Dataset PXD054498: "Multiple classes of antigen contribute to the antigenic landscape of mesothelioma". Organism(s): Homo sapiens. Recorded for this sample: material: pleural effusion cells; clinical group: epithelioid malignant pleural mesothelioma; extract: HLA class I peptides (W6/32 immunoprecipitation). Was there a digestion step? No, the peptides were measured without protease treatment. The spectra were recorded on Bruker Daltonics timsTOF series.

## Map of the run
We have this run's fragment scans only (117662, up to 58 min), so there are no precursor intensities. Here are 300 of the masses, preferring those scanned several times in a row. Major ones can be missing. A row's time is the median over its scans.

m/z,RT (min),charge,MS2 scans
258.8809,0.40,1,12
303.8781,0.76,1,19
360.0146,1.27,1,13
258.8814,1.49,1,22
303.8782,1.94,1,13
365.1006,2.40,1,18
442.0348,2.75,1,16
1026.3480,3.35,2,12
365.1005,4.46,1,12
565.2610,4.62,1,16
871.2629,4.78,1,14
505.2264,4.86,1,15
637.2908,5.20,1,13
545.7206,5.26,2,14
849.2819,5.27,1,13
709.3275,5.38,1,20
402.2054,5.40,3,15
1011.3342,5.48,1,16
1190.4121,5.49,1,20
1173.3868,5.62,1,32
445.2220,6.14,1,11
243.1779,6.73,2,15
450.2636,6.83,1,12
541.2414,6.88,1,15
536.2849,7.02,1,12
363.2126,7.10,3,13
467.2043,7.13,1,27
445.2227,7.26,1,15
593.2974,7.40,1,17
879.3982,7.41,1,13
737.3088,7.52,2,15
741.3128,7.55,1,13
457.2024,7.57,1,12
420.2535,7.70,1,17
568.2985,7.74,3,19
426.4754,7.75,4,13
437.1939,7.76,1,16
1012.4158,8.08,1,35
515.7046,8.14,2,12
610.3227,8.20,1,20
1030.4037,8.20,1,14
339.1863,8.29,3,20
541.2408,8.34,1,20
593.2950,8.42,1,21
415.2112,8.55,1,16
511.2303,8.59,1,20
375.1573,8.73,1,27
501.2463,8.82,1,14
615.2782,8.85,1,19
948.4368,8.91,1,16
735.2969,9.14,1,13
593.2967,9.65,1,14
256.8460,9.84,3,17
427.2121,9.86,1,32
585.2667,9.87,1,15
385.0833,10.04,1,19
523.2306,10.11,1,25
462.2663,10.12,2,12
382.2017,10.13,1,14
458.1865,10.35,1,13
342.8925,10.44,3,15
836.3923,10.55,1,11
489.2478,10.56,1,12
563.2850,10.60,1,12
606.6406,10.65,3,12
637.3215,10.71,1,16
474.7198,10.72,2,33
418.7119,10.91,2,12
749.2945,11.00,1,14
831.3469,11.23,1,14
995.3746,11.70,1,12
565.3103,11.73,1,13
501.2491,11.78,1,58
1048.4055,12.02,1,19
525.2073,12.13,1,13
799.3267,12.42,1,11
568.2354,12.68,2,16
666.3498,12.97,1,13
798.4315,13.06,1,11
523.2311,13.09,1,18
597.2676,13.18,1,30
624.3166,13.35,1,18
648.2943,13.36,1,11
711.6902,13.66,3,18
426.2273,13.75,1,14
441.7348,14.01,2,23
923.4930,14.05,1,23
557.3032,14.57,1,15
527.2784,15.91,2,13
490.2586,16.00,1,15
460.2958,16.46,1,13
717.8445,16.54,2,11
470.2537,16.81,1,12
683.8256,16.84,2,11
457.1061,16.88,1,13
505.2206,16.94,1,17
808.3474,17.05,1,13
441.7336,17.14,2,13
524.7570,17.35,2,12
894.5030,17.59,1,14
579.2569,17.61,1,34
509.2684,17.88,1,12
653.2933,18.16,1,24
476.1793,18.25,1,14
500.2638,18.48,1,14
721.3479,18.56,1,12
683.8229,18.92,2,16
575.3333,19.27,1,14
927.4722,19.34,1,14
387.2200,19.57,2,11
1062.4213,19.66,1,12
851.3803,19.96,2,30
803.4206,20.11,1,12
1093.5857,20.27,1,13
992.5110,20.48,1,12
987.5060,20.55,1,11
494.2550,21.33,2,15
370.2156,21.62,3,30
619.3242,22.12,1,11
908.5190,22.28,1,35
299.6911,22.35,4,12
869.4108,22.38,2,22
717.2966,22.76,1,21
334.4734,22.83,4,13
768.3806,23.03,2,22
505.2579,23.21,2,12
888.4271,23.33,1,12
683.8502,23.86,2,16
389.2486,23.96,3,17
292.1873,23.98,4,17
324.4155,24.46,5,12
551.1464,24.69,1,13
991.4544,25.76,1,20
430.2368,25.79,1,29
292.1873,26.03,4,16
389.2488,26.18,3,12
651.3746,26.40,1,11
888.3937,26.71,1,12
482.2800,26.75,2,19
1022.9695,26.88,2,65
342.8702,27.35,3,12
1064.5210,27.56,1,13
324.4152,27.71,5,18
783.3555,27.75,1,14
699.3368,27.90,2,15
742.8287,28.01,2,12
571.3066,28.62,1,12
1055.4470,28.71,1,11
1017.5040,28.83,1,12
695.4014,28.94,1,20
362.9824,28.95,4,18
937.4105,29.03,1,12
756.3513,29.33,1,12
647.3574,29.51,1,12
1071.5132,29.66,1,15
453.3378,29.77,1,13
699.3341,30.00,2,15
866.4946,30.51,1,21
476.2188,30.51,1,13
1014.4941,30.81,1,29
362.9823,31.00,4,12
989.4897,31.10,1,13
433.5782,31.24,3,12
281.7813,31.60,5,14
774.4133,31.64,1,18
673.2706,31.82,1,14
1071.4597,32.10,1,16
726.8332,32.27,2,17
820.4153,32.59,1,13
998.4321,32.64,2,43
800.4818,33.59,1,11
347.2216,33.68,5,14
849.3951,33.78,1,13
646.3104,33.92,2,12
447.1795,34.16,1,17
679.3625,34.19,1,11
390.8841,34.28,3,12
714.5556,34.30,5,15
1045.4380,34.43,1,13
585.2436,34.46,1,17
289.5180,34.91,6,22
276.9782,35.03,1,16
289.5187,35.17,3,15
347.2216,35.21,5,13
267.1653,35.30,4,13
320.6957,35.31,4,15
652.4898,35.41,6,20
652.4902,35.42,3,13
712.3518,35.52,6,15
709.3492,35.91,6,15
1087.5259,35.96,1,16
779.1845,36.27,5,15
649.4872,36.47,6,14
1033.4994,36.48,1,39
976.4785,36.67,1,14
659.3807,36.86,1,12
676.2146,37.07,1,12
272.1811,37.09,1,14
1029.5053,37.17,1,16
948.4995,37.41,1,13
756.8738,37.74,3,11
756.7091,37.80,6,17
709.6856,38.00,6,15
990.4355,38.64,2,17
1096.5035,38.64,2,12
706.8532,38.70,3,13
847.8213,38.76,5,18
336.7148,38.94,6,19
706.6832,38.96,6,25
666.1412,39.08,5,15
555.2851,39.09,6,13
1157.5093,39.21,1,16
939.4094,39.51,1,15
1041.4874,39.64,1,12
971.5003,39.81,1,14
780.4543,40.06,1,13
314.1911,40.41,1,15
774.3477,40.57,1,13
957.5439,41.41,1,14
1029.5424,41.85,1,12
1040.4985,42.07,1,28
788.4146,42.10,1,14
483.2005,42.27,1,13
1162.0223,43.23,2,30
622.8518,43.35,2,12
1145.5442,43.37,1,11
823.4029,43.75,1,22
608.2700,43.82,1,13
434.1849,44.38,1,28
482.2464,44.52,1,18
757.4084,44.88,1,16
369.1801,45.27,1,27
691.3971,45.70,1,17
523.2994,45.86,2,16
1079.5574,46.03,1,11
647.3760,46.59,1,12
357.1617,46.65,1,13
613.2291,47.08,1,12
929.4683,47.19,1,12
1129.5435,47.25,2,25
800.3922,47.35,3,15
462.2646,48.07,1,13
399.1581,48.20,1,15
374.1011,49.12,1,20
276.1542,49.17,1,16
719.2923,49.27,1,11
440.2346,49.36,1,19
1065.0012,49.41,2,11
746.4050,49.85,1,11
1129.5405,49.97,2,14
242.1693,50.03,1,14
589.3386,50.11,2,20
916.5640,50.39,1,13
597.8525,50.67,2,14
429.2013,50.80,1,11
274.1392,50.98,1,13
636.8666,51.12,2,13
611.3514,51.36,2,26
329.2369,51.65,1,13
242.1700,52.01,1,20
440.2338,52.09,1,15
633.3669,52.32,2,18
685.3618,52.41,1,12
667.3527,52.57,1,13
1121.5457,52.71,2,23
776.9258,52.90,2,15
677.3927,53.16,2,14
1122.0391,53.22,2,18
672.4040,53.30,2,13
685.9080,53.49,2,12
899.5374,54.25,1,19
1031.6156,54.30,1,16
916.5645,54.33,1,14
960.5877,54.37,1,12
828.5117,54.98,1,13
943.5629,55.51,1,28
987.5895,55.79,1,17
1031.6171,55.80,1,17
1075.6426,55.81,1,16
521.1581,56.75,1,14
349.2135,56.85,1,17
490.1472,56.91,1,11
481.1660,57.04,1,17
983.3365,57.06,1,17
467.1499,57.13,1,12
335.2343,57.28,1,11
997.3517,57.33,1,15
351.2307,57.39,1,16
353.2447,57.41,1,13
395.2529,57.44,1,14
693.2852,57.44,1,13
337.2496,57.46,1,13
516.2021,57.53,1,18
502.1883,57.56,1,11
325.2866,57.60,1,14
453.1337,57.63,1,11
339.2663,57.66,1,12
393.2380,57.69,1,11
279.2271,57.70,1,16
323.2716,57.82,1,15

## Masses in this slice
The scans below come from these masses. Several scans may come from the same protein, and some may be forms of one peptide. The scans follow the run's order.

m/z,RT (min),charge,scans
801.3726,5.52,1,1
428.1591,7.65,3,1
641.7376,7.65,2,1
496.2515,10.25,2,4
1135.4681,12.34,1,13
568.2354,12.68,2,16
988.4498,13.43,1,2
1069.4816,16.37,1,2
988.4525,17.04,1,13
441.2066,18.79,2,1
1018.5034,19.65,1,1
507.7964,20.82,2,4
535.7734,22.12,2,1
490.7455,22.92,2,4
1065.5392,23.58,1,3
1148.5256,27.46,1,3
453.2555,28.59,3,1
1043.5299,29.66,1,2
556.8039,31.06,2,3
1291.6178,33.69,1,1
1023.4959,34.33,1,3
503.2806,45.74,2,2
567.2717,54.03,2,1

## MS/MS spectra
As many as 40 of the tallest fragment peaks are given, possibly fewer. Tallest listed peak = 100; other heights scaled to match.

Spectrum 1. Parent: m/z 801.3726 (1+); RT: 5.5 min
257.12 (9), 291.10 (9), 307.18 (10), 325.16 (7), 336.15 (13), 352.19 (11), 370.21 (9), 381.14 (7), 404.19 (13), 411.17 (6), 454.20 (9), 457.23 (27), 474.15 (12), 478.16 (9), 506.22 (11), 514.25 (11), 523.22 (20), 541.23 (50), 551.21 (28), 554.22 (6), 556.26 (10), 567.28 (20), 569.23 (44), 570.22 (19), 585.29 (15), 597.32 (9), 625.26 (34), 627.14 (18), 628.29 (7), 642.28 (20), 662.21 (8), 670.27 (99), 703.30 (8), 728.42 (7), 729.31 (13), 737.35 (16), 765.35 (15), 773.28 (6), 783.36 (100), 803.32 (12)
Match: SEAGSHTI, probability 0.50; or SEAGSHTL, probability 0.50
These differ only by I and L, which have the same mass.
Fragment annotation under the best match: 370.21 (y3); 457.23 (y4); 514.25 (y5); 585.29 (y6); 569.23 (b6); 670.27 (b7); 352.19 (y3-H2O); 567.28 (y6-H2O); 551.21 (b6-H2O); 541.23 (a6); 642.28 (a7)

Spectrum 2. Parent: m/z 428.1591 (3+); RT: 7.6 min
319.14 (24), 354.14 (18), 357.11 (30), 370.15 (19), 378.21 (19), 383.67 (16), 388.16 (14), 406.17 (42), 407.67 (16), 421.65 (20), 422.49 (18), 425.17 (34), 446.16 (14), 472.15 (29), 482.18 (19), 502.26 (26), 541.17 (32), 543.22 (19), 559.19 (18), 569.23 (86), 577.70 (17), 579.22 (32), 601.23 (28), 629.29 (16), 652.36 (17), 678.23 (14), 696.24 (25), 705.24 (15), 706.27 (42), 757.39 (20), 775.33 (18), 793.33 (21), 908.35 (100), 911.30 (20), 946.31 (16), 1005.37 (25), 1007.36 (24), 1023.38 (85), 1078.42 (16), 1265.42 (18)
Match: QMDDSHYSHY, probability 0.99
Fragment annotation: 319.14 (y2); 406.17 (y3); 569.23 (y4); 706.27 (y5); 793.33 (y6); 908.35 (y7); 1023.38 (y8); 577.70 (y9++); 388.16 (y3-H2O); 775.33 (y6-H2O); 1005.37 (y8-H2O); 357.11 (b3-H2O); 472.15 (b4-H2O); 559.19 (b5-H2O); 696.24 (b6-H2O); 946.31 (b8-H2O); 422.49 (precursor-NH3+++)

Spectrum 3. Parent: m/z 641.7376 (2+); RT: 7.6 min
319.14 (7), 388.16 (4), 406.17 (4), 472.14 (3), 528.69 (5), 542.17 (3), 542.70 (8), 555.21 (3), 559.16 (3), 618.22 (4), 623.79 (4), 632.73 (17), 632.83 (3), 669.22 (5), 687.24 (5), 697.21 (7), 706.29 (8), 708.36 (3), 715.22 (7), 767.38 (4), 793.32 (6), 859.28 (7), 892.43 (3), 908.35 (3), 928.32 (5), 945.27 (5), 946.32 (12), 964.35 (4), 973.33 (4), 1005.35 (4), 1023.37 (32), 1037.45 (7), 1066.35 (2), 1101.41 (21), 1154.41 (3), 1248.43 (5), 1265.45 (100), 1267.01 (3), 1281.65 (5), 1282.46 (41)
Same neutral mass as scan 2, in a different charge state and at about the same time. Shared peaks include scan 2's y2, y3, y5, y6, y7 and y8.
Match: QMDDSHYSHY, probability 0.99
Fragment annotation: 319.14 (y2); 406.17 (y3); 706.29 (y5); 793.32 (y6); 908.35 (y7); 1023.37 (y8); 1154.41 (y9); 964.35 (b8); 1101.41 (b9); 388.16 (y3-H2O); 1005.35 (y8-H2O); 472.14 (b4-H2O); 697.21 (b6-NH3); 859.28 (b7-H2O); 946.32 (b8-H2O); 542.70 (b9-NH3++); 632.73 (precursor-H2O++); 1282.46 (precursor)

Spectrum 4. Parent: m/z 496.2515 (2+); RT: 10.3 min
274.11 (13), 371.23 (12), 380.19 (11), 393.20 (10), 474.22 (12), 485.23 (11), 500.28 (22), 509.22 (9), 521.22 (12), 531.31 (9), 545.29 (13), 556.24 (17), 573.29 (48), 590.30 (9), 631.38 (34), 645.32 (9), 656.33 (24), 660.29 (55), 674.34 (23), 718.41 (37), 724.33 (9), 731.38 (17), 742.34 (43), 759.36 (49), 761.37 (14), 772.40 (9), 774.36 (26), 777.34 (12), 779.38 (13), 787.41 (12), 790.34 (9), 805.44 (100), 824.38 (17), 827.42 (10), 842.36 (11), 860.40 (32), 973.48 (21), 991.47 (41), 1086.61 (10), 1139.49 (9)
Match: GESSGKNVTL, probability 0.99
Fragment annotation: 631.38 (y6); 718.41 (y7); 805.44 (y8); 660.29 (b7); 759.36 (b8); 380.19 (b8++); 860.40 (b9); 787.41 (y8-H2O); 742.34 (b8-NH3)

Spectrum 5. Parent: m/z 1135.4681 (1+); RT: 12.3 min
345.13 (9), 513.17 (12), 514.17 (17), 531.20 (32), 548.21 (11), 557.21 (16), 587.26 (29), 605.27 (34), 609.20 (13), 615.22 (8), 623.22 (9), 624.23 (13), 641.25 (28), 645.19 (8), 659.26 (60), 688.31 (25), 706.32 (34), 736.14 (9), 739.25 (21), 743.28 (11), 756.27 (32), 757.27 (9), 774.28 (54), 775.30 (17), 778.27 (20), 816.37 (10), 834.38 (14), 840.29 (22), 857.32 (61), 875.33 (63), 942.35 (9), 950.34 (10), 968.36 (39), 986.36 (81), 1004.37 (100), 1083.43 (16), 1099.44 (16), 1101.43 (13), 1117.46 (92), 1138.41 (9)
Match: GEDQTQDTEL, probability 0.99
Fragment annotation: 605.27 (y5); 706.32 (y6); 834.38 (y7); 531.20 (b5); 659.26 (b6); 774.28 (b7); 875.33 (b8); 1004.37 (b9); 587.26 (y5-H2O); 688.31 (y6-H2O); 816.37 (y7-H2O); 514.17 (b5-NH3); 641.25 (b6-H2O); 756.27 (b7-H2O); 857.32 (b8-H2O); 986.36 (b9-H2O); 1117.46 (precursor-H2O); 345.13 (DQT internal); 757.27 (b7-H2O M+1); 775.30 (b7 M+1)

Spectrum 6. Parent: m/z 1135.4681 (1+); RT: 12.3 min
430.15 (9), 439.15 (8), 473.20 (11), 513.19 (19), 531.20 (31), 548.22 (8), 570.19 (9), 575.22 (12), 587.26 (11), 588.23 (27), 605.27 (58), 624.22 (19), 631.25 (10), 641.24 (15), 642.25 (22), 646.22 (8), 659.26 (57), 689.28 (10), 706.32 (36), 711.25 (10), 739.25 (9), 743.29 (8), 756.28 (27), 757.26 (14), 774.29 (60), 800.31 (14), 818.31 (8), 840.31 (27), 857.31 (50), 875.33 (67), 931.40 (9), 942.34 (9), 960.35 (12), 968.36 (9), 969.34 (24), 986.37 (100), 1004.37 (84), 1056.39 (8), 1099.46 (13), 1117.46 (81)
Same precursor as scan 5 and at about the same time. The peaks in common include that scan's b5, b6, b7, b8, b9, y5 and y6.
Match: GEDQTQDTEL, probability 0.99
Fragment annotation: 605.27 (y5); 706.32 (y6); 430.15 (b4); 531.20 (b5); 659.26 (b6); 774.29 (b7); 875.33 (b8); 1004.37 (b9); 587.26 (y5-H2O); 931.40 (y8-H2O); 513.19 (b5-H2O); 641.24 (b6-H2O); 756.28 (b7-H2O); 757.26 (b7-NH3); 986.37 (b9-H2O); 1117.46 (precursor-H2O); 473.20 (DQTQ internal)

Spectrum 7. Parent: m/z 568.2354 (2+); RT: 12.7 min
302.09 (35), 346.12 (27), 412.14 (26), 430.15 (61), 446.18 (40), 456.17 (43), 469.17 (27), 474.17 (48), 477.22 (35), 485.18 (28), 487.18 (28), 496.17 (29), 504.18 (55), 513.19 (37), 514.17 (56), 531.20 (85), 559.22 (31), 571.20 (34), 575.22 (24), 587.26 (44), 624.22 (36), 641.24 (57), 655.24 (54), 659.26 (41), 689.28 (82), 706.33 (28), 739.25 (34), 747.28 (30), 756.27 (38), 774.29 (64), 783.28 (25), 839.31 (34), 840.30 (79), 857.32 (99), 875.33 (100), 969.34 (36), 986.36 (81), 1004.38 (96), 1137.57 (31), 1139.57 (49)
Same neutral mass as scan 5, in a different charge state and at about the same time. Recurring here: that scan's b5, b6, b7, b8, b9 and y6.
Match: GEDQTQDTEL, probability 0.99
Fragment annotation: 477.22 (y4); 706.33 (y6); 430.15 (b4); 531.20 (b5); 659.26 (b6); 774.29 (b7); 875.33 (b8); 1004.38 (b9); 587.26 (y5-H2O); 412.14 (b4-H2O); 513.19 (b5-H2O); 514.17 (b5-NH3); 641.24 (b6-H2O); 756.27 (b7-H2O); 857.32 (b8-H2O); 986.36 (b9-H2O); 346.12 (DTE internal); 446.18 (TQDT internal); 474.17 (EDQT internal)

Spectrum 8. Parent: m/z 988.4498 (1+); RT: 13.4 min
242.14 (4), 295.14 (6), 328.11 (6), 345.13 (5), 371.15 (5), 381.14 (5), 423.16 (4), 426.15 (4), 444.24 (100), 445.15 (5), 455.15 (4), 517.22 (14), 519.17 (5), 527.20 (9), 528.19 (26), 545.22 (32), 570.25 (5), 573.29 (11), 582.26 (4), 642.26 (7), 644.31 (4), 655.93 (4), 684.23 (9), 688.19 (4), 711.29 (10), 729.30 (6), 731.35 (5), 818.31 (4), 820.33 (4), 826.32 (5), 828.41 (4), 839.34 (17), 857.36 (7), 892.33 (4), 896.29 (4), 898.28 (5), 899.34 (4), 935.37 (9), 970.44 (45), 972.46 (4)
Match: QESAEPSQL, probability 0.98
Fragment annotation: 444.24 (y4); 573.29 (y5); 644.31 (y6); 731.35 (y7); 345.13 (b3); 545.22 (b5); 642.26 (b6); 729.30 (b7); 857.36 (b8); 242.14 (y2-H2O); 527.20 (b5-H2O); 528.19 (b5-NH3); 711.29 (b7-H2O); 839.34 (b8-H2O); 517.22 (a5); 970.44 (precursor-H2O)

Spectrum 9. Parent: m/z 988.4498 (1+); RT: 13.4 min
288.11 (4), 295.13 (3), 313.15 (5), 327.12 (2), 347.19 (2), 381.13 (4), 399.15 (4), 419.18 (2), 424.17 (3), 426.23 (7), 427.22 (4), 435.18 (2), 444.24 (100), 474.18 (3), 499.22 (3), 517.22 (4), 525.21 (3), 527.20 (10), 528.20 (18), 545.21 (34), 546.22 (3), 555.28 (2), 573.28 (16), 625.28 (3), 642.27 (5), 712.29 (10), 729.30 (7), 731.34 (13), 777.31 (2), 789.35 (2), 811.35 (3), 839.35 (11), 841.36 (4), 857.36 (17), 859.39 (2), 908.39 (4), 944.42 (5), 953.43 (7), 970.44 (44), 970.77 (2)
Same precursor as scan 8 and at about the same time. Shared peaks include that scan's b5, b6, b7, b8, y4, y5 and y7.
Match: QESAEPSQL, probability 0.99
Fragment annotation: 347.19 (y3); 444.24 (y4); 573.28 (y5); 731.34 (y7); 545.21 (b5); 642.27 (b6); 729.30 (b7); 857.36 (b8); 426.23 (y4-H2O); 427.22 (y4-NH3); 555.28 (y5-H2O); 399.15 (b4-NH3); 527.20 (b5-H2O); 839.35 (b8-H2O); 517.22 (a5); 970.44 (precursor-H2O); 288.11 (ESA internal); 295.13 (PSQ-H2O internal); 313.15 (PSQ internal); 546.22 (b5 M+1)

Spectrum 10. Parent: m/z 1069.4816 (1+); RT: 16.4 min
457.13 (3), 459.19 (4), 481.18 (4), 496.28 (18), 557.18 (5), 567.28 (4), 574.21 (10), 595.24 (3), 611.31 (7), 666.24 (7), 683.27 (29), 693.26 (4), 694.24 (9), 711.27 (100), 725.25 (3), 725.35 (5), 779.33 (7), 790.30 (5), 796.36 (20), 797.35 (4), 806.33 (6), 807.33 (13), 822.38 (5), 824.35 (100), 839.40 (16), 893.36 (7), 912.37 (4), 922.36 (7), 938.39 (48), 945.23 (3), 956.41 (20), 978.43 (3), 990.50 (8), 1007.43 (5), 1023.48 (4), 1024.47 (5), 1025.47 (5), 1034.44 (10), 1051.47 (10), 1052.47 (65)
Match: TENNDHINL, probability 0.99
Fragment annotation: 496.28 (y4); 611.31 (y5); 725.35 (y6); 839.40 (y7); 459.19 (b4); 574.21 (b5); 711.27 (b6); 824.35 (b7); 938.39 (b8); 822.38 (y7-NH3); 557.18 (b5-NH3); 693.26 (b6-H2O); 694.24 (b6-NH3); 806.33 (b7-H2O); 807.33 (b7-NH3); 683.27 (a6); 796.36 (a7); 1051.47 (precursor-H2O); 1052.47 (precursor-NH3); 481.18 (NNDH internal); 797.35 (a7 M+1)

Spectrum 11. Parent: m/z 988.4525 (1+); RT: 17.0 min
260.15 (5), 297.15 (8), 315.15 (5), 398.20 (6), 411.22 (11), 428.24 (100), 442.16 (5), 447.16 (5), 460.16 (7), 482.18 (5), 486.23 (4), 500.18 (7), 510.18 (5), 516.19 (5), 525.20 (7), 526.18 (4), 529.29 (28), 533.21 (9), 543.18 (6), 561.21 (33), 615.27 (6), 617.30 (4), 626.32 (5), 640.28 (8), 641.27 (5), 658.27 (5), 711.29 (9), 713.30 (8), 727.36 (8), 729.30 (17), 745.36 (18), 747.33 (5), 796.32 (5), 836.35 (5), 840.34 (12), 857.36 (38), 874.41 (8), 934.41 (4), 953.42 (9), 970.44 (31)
Match: NETDTPAQL, probability 0.99
Fragment annotation: 260.15 (y2); 428.24 (y4); 529.29 (y5); 745.36 (y7); 874.41 (y8); 460.16 (b4); 561.21 (b5); 658.27 (b6); 729.30 (b7); 857.36 (b8); 411.22 (y4-NH3); 626.32 (y6-H2O); 727.36 (y7-H2O); 442.16 (b4-H2O); 711.29 (b7-H2O); 840.34 (b8-NH3); 533.21 (a5); 970.44 (precursor-H2O); 297.15 (PAQ internal); 398.20 (TPAQ internal)

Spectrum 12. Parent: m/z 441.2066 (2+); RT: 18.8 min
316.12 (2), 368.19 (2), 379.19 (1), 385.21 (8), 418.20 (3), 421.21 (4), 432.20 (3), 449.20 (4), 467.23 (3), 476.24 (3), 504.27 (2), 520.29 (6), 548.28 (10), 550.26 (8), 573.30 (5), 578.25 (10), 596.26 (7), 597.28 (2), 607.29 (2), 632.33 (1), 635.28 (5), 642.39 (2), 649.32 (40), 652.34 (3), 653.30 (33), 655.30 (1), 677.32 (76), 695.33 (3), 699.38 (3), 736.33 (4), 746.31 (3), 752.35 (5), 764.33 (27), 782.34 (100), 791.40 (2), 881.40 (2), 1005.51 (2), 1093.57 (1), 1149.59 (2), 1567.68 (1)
Match: unassigned

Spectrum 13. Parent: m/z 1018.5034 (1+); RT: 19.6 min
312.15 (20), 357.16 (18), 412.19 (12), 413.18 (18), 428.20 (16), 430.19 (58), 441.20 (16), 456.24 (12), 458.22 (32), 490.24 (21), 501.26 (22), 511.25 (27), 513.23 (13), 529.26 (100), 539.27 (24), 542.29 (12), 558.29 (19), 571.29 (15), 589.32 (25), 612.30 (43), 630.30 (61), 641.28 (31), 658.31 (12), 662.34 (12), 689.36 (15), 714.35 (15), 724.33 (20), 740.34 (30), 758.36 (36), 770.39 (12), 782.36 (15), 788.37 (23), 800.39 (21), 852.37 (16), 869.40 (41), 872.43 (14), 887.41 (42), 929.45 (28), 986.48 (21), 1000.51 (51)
Match: TEAQVTQEL, probability 0.99
Fragment annotation: 490.24 (y4); 589.32 (y5); 430.19 (b4); 529.26 (b5); 630.30 (b6); 758.36 (b7); 887.41 (b8); 571.29 (y5-H2O); 770.39 (y7-H2O); 412.19 (b4-H2O); 511.25 (b5-H2O); 612.30 (b6-H2O); 740.34 (b7-H2O); 869.40 (b8-H2O); 501.26 (a5); 1000.51 (precursor-H2O); 428.20 (EAQV internal); 458.22 (VTQE internal)

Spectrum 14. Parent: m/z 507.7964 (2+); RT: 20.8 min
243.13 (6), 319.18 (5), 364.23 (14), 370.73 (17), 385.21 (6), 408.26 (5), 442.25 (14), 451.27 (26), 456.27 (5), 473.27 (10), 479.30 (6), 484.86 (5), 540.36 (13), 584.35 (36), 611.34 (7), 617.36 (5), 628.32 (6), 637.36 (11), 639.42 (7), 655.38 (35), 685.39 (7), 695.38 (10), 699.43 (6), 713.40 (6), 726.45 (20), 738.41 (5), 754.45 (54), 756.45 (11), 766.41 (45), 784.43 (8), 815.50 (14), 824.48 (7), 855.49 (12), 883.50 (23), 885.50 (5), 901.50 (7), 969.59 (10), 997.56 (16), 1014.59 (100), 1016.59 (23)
Match: DLRAKAVEL, probability 0.99
Fragment annotation: 385.21 (b3); 584.35 (b5); 655.38 (b6); 754.45 (b7); 883.50 (b8); 442.25 (b8++); 243.13 (y2-H2O); 637.36 (b6-H2O); 319.18 (b6-H2O++); 726.45 (a7); 855.49 (a8); 1014.59 (precursor)

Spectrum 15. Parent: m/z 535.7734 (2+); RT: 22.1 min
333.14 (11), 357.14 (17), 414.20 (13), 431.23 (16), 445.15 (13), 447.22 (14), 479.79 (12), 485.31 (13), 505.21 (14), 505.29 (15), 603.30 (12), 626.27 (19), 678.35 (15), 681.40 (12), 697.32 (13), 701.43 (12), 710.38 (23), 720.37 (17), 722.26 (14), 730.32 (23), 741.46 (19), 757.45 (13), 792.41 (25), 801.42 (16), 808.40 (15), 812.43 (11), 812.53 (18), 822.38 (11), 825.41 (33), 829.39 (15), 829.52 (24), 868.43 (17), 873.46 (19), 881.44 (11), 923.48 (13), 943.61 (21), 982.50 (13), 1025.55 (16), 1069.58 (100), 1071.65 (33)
Match: none found

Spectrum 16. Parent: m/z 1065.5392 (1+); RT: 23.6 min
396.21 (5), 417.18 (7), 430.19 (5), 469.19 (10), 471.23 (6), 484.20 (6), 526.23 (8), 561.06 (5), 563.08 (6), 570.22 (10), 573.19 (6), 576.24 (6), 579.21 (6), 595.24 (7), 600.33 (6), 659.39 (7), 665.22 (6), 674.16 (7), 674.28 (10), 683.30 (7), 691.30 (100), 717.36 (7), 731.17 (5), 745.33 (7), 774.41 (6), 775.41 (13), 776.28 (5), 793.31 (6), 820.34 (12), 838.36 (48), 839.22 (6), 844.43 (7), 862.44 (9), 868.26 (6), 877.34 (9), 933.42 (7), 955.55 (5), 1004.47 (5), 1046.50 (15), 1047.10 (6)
Match: KVFPQSSSW, probability 0.95
Fragment annotation: 691.30 (y6); 838.36 (y7); 600.33 (b5); 774.41 (b7); 576.24 (y5-H2O); 674.28 (y6-NH3); 820.34 (y7-H2O); 844.43 (b8-NH3)

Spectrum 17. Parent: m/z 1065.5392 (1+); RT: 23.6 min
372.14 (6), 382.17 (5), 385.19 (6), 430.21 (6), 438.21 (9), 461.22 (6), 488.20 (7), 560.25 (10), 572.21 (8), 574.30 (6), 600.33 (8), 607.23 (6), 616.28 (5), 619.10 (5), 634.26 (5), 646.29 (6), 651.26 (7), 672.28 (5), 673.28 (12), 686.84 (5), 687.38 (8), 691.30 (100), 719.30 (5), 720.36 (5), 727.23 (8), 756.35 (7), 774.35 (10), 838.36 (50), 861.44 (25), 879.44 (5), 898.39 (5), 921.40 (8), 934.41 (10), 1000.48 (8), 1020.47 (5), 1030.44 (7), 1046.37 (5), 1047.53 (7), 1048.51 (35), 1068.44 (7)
The same precursor as scan 16 and at about the same time. Shared peaks include scan 16's b5, y6 and y7.
Match: KVFPQSSSW, probability 0.95
Fragment annotation: 691.30 (y6); 838.36 (y7); 600.33 (b5); 687.38 (b6); 861.44 (b8); 673.28 (y6-H2O); 1047.53 (precursor-H2O); 1048.51 (precursor-NH3)

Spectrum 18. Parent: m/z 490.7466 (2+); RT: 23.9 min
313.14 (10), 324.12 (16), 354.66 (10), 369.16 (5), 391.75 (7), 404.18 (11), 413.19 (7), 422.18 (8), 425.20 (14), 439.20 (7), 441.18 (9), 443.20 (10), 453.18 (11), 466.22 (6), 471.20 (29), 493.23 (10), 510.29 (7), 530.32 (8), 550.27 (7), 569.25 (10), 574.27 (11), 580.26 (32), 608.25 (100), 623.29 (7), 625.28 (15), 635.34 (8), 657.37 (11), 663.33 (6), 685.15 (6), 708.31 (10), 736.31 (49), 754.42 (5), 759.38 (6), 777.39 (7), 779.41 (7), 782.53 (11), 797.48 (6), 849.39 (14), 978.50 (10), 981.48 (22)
Match: DAHFHQLL, probability 0.99
Fragment annotation: 510.29 (y4); 657.37 (y5); 324.12 (b3); 471.20 (b4); 608.25 (b5); 736.31 (b6); 849.39 (b7); 425.20 (b7++); 777.39 (y6-NH3); 453.18 (b4-H2O); 443.20 (a4); 580.26 (a5); 708.31 (a6); 413.19 (FHQ internal); 422.18 (HFH internal); 493.23 (AHFH internal)

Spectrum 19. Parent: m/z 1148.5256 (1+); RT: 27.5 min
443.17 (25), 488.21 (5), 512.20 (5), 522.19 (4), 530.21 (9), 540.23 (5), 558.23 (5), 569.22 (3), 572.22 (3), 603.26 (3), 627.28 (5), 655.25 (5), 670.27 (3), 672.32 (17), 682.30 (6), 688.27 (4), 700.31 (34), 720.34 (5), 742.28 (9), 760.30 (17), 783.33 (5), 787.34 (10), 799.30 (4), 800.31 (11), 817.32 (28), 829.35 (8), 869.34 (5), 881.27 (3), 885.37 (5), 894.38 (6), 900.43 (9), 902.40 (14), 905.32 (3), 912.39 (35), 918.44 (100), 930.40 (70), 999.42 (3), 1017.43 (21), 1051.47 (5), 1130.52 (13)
Match: TEPTEDSGISL, probability 0.99
Fragment annotation: 720.34 (y7); 918.44 (y9); 558.23 (b5); 760.30 (b7); 817.32 (b8); 930.40 (b9); 1017.43 (b10); 900.43 (y9-H2O); 540.23 (b5-H2O); 655.25 (b6-H2O); 742.28 (b7-H2O); 799.30 (b8-H2O); 912.39 (b9-H2O); 999.42 (b10-H2O); 902.40 (a9); 1130.52 (precursor-H2O); 443.17 (PTED internal); 530.21 (PTEDS internal)

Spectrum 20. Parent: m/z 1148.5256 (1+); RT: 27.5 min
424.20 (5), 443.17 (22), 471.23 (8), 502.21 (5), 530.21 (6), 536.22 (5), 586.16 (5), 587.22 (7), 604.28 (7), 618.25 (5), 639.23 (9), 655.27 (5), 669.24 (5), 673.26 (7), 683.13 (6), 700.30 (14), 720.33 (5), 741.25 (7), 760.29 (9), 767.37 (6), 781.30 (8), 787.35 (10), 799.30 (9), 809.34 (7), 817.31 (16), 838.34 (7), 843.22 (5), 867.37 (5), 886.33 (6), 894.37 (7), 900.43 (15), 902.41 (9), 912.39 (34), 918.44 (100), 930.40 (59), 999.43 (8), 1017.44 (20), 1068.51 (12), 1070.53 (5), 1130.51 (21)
Same precursor as scan 19 and at about the same time. The peaks in common include that scan's b7, b8, b9, b10, y7 and y9.
Match: TEPTEDSGISL, probability 0.99
Fragment annotation: 720.33 (y7); 918.44 (y9); 673.26 (b6); 760.29 (b7); 817.31 (b8); 930.40 (b9); 1017.44 (b10); 900.43 (y9-H2O); 799.30 (b8-H2O); 912.39 (b9-H2O); 999.43 (b10-H2O); 902.41 (a9); 1130.51 (precursor-H2O); 443.17 (PTED internal); 530.21 (PTEDS internal); 587.22 (PTEDSG internal)

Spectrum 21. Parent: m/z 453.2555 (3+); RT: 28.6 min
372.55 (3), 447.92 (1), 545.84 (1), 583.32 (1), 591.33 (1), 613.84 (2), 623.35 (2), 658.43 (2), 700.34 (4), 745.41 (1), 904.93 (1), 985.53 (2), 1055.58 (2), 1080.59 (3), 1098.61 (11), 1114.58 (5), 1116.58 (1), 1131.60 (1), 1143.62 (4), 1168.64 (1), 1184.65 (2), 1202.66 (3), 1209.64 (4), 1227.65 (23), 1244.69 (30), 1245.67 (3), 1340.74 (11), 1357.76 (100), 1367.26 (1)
Match: IEWRDRRITL, probability 0.75
Fragment annotation: 658.43 (y5); 372.55 (y8+++); 1244.69 (y9); 700.34 (b5); 613.84 (b9++); 1098.61 (y8-NH3); 1227.65 (y9-NH3); 1209.64 (b9-NH3); 1357.76 (precursor); 1245.67 (y9 M+1)

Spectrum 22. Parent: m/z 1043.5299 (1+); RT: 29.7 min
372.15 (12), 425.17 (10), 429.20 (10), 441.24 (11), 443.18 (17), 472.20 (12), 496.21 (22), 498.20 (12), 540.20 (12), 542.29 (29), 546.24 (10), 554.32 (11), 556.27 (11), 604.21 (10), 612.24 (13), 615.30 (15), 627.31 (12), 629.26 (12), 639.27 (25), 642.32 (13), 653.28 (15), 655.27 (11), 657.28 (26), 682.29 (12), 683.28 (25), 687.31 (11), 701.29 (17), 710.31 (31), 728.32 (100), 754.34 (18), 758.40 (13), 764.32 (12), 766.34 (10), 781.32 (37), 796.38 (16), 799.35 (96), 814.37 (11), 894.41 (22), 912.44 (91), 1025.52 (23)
Match: GEVADGQAALL, probability 0.99
Fragment annotation: 758.40 (y8); 472.20 (b5); 657.28 (b7); 728.32 (b8); 799.35 (b9); 912.44 (b10); 639.27 (b7-H2O); 710.31 (b8-H2O); 1025.52 (precursor-H2O); 372.15 (ADGQ internal)

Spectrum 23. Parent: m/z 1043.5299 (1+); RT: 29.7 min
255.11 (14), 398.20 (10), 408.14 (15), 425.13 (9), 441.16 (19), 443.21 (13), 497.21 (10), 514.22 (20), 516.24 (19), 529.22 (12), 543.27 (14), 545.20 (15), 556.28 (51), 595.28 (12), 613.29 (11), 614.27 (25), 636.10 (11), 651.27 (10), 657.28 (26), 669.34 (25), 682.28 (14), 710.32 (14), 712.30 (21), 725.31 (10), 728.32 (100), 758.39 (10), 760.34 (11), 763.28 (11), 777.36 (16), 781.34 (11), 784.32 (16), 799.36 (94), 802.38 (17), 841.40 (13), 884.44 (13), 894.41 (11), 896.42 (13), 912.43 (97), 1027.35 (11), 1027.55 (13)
The same precursor as scan 22 and at about the same time. Shared peaks include that scan's b7, b8, b9, b10 and y8.
Match: GEVADGQAALL, probability 0.99
Fragment annotation: 758.39 (y8); 529.22 (b6); 657.28 (b7); 728.32 (b8); 799.36 (b9); 912.43 (b10); 669.34 (y7-H2O); 710.32 (b8-H2O); 781.34 (b9-H2O); 894.41 (b10-H2O); 884.44 (a10)

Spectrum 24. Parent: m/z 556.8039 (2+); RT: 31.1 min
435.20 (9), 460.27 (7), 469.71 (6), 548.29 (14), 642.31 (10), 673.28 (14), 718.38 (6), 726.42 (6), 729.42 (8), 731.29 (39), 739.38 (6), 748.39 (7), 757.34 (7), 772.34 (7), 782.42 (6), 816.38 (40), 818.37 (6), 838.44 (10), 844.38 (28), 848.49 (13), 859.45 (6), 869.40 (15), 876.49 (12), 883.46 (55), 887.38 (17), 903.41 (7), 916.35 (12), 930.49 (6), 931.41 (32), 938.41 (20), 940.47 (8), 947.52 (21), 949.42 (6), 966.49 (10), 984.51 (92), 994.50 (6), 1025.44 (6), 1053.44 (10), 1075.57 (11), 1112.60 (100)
Match: KTTERIFAF, probability 0.99
Fragment annotation: 782.42 (y6); 883.46 (y7); 984.51 (y8); 729.42 (b6); 876.49 (b7); 947.52 (b8); 966.49 (y8-H2O); 859.45 (b7-NH3); 930.49 (b8-NH3); 848.49 (a7); 548.29 (precursor-NH3++); 1112.60 (precursor)

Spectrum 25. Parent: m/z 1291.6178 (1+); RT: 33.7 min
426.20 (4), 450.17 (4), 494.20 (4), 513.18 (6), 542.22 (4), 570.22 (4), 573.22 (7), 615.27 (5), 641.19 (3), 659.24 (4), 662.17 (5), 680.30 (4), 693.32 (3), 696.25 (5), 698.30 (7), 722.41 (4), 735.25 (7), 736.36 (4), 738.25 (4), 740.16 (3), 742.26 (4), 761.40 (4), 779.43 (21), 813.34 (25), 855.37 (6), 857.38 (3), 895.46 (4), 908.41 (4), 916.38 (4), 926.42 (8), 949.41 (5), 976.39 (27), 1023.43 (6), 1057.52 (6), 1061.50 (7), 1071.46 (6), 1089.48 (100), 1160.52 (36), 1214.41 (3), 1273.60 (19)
Match: YAYDGKDYIAL, probability 0.60; or YAYDGKDYLAL, probability 0.40
These differ only by I and L, which have the same mass.
Fragment annotation under the best match: 722.41 (y6); 779.43 (y7); 1057.52 (y9); 513.18 (b4); 570.22 (b5); 698.30 (b6); 813.34 (b7); 976.39 (b8); 1089.48 (b9); 1160.52 (b10); 761.40 (y7-H2O); 680.30 (b6-H2O); 1071.46 (b9-H2O); 542.22 (a5); 1273.60 (precursor-H2O)

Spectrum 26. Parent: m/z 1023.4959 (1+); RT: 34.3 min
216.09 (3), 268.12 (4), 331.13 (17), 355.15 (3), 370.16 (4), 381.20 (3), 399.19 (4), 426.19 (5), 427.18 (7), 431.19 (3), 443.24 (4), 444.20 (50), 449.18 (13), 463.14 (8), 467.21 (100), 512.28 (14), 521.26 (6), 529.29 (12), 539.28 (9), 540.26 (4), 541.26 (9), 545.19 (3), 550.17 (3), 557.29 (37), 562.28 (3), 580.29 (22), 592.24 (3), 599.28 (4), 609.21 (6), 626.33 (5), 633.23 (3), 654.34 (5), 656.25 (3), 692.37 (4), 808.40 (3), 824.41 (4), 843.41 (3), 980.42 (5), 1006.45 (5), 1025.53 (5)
Match: NTDLLPTSY, probability 0.99
Fragment annotation: 370.16 (y3); 467.21 (y4); 580.29 (y5); 808.40 (y7); 216.09 (b2); 444.20 (b4); 557.29 (b5); 654.34 (b6); 562.28 (y5-H2O); 426.19 (b4-H2O); 539.28 (b5-H2O); 540.26 (b5-NH3); 824.41 (b8-H2O); 529.29 (a5); 443.24 (TDLL internal)

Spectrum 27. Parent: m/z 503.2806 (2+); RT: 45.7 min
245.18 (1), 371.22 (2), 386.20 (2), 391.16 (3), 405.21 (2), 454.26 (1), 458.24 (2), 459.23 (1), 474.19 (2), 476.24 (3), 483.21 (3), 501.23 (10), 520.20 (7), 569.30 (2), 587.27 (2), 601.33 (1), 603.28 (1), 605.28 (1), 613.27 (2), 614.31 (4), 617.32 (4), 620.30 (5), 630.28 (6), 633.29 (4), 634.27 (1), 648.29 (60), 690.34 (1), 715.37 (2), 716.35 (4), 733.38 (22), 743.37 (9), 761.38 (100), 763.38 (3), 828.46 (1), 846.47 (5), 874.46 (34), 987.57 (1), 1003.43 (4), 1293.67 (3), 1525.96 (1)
Match: KEGADFILL, probability 0.90
Fragment annotation: 386.20 (b4); 501.23 (b5); 648.29 (b6); 761.38 (b7); 874.46 (b8); 483.21 (b5-H2O); 630.28 (b6-H2O); 743.37 (b7-H2O); 620.30 (a6); 733.38 (a7); 846.47 (a8); 391.16 (GADF internal)

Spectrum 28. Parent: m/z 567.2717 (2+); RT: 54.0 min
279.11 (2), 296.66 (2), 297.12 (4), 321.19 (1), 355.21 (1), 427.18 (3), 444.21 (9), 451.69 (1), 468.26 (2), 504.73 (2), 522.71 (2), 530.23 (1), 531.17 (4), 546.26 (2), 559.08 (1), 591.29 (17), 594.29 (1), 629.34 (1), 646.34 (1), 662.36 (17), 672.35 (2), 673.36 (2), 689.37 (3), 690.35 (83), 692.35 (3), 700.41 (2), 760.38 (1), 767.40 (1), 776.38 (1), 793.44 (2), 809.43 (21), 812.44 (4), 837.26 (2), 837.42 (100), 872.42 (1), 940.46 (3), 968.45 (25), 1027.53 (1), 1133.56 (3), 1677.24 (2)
Match: RTADFVFMF, probability 0.99
Fragment annotation: 297.12 (y2); 444.21 (b4); 591.29 (b5); 690.35 (b6); 837.42 (b7); 968.45 (b8); 427.18 (b4-NH3); 672.35 (b6-H2O); 662.36 (a6); 809.43 (a7); 940.46 (a8)

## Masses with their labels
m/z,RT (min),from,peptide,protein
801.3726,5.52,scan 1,SEAGSHTI (I or L uncertain),HLA-B (or a close relative)
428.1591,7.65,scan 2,QMDDSHYSHY,DOCK5
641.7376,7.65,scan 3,QMDDSHYSHY,DOCK5
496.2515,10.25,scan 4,GESSGKNVTL,RPL4
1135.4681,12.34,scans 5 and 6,GEDQTQDTEL,HLA-B (or a close relative)
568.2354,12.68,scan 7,GEDQTQDTEL,HLA-B (or a close relative)
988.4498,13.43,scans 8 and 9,QESAEPSQL,GTF2I
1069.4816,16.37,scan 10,TENNDHINL,SUMO2
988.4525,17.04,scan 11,NETDTPAQL,SUMO2 (or a close relative)
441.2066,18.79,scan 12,unlabelled,-
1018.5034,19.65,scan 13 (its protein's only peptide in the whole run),TEAQVTQEL,TUT1 (rests on one peptide)
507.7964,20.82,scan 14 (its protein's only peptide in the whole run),DLRAKAVEL,RECQL5 (rests on one peptide)
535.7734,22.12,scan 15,unlabelled,-
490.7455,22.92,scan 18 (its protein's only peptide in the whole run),DAHFHQLL,TBRG4 (rests on one peptide)
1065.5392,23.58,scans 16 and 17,KVFPQSSSW,DLG5
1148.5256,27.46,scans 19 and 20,TEPTEDSGISL,GTF2I
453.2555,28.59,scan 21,IEWRDRRITL (uncertain),"FSCN1, if the peptide is right"
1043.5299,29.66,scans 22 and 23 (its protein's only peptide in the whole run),GEVADGQAALL,Putative uncharacterized protein FLJ31958 (Q96MT0) (rests on one peptide)
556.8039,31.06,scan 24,KTTERIFAF,DSEL
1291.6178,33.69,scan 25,YAYDGKDYIAL (I or L uncertain),HLA-B (or a close relative)
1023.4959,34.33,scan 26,NTDLLPTSY,DSEL
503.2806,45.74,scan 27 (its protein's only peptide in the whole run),KEGADFILL,UBE2Q1 (rests on one peptide)
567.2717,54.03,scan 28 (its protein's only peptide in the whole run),RTADFVFMF,DERL3 (or a close relative) (rests on one peptide)

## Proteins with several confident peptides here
- Scans 1, 5, 6, 7 and 25: 3 peptides of HLA class I histocompatibility antigen, B alpha chain (HLA-B, P01889). These scans cover residues 112-119, 140-150 and 245-254 of its 362 residues. Each could also come from a close relative.
- Scans 8, 9, 19 and 20: 2 peptides of General transcription factor II-I (GTF2I, P78347). These scans cover residues 222-232 and 965-973 of its 998 residues.
- Scans 10 and 11: 2 peptides of Small ubiquitin-related modifier 2 (SUMO2, P61956). These scans cover residues 12-20 and 68-76 of its 95 residues. 1 of the peptides could also come from a close relative.
- Scans 24 and 26: 2 peptides of Dermatan-sulfate epimerase-like protein (DSEL, Q8IZU8). These scans cover residues 1114-1122 and 1136-1144 of its 1212 residues.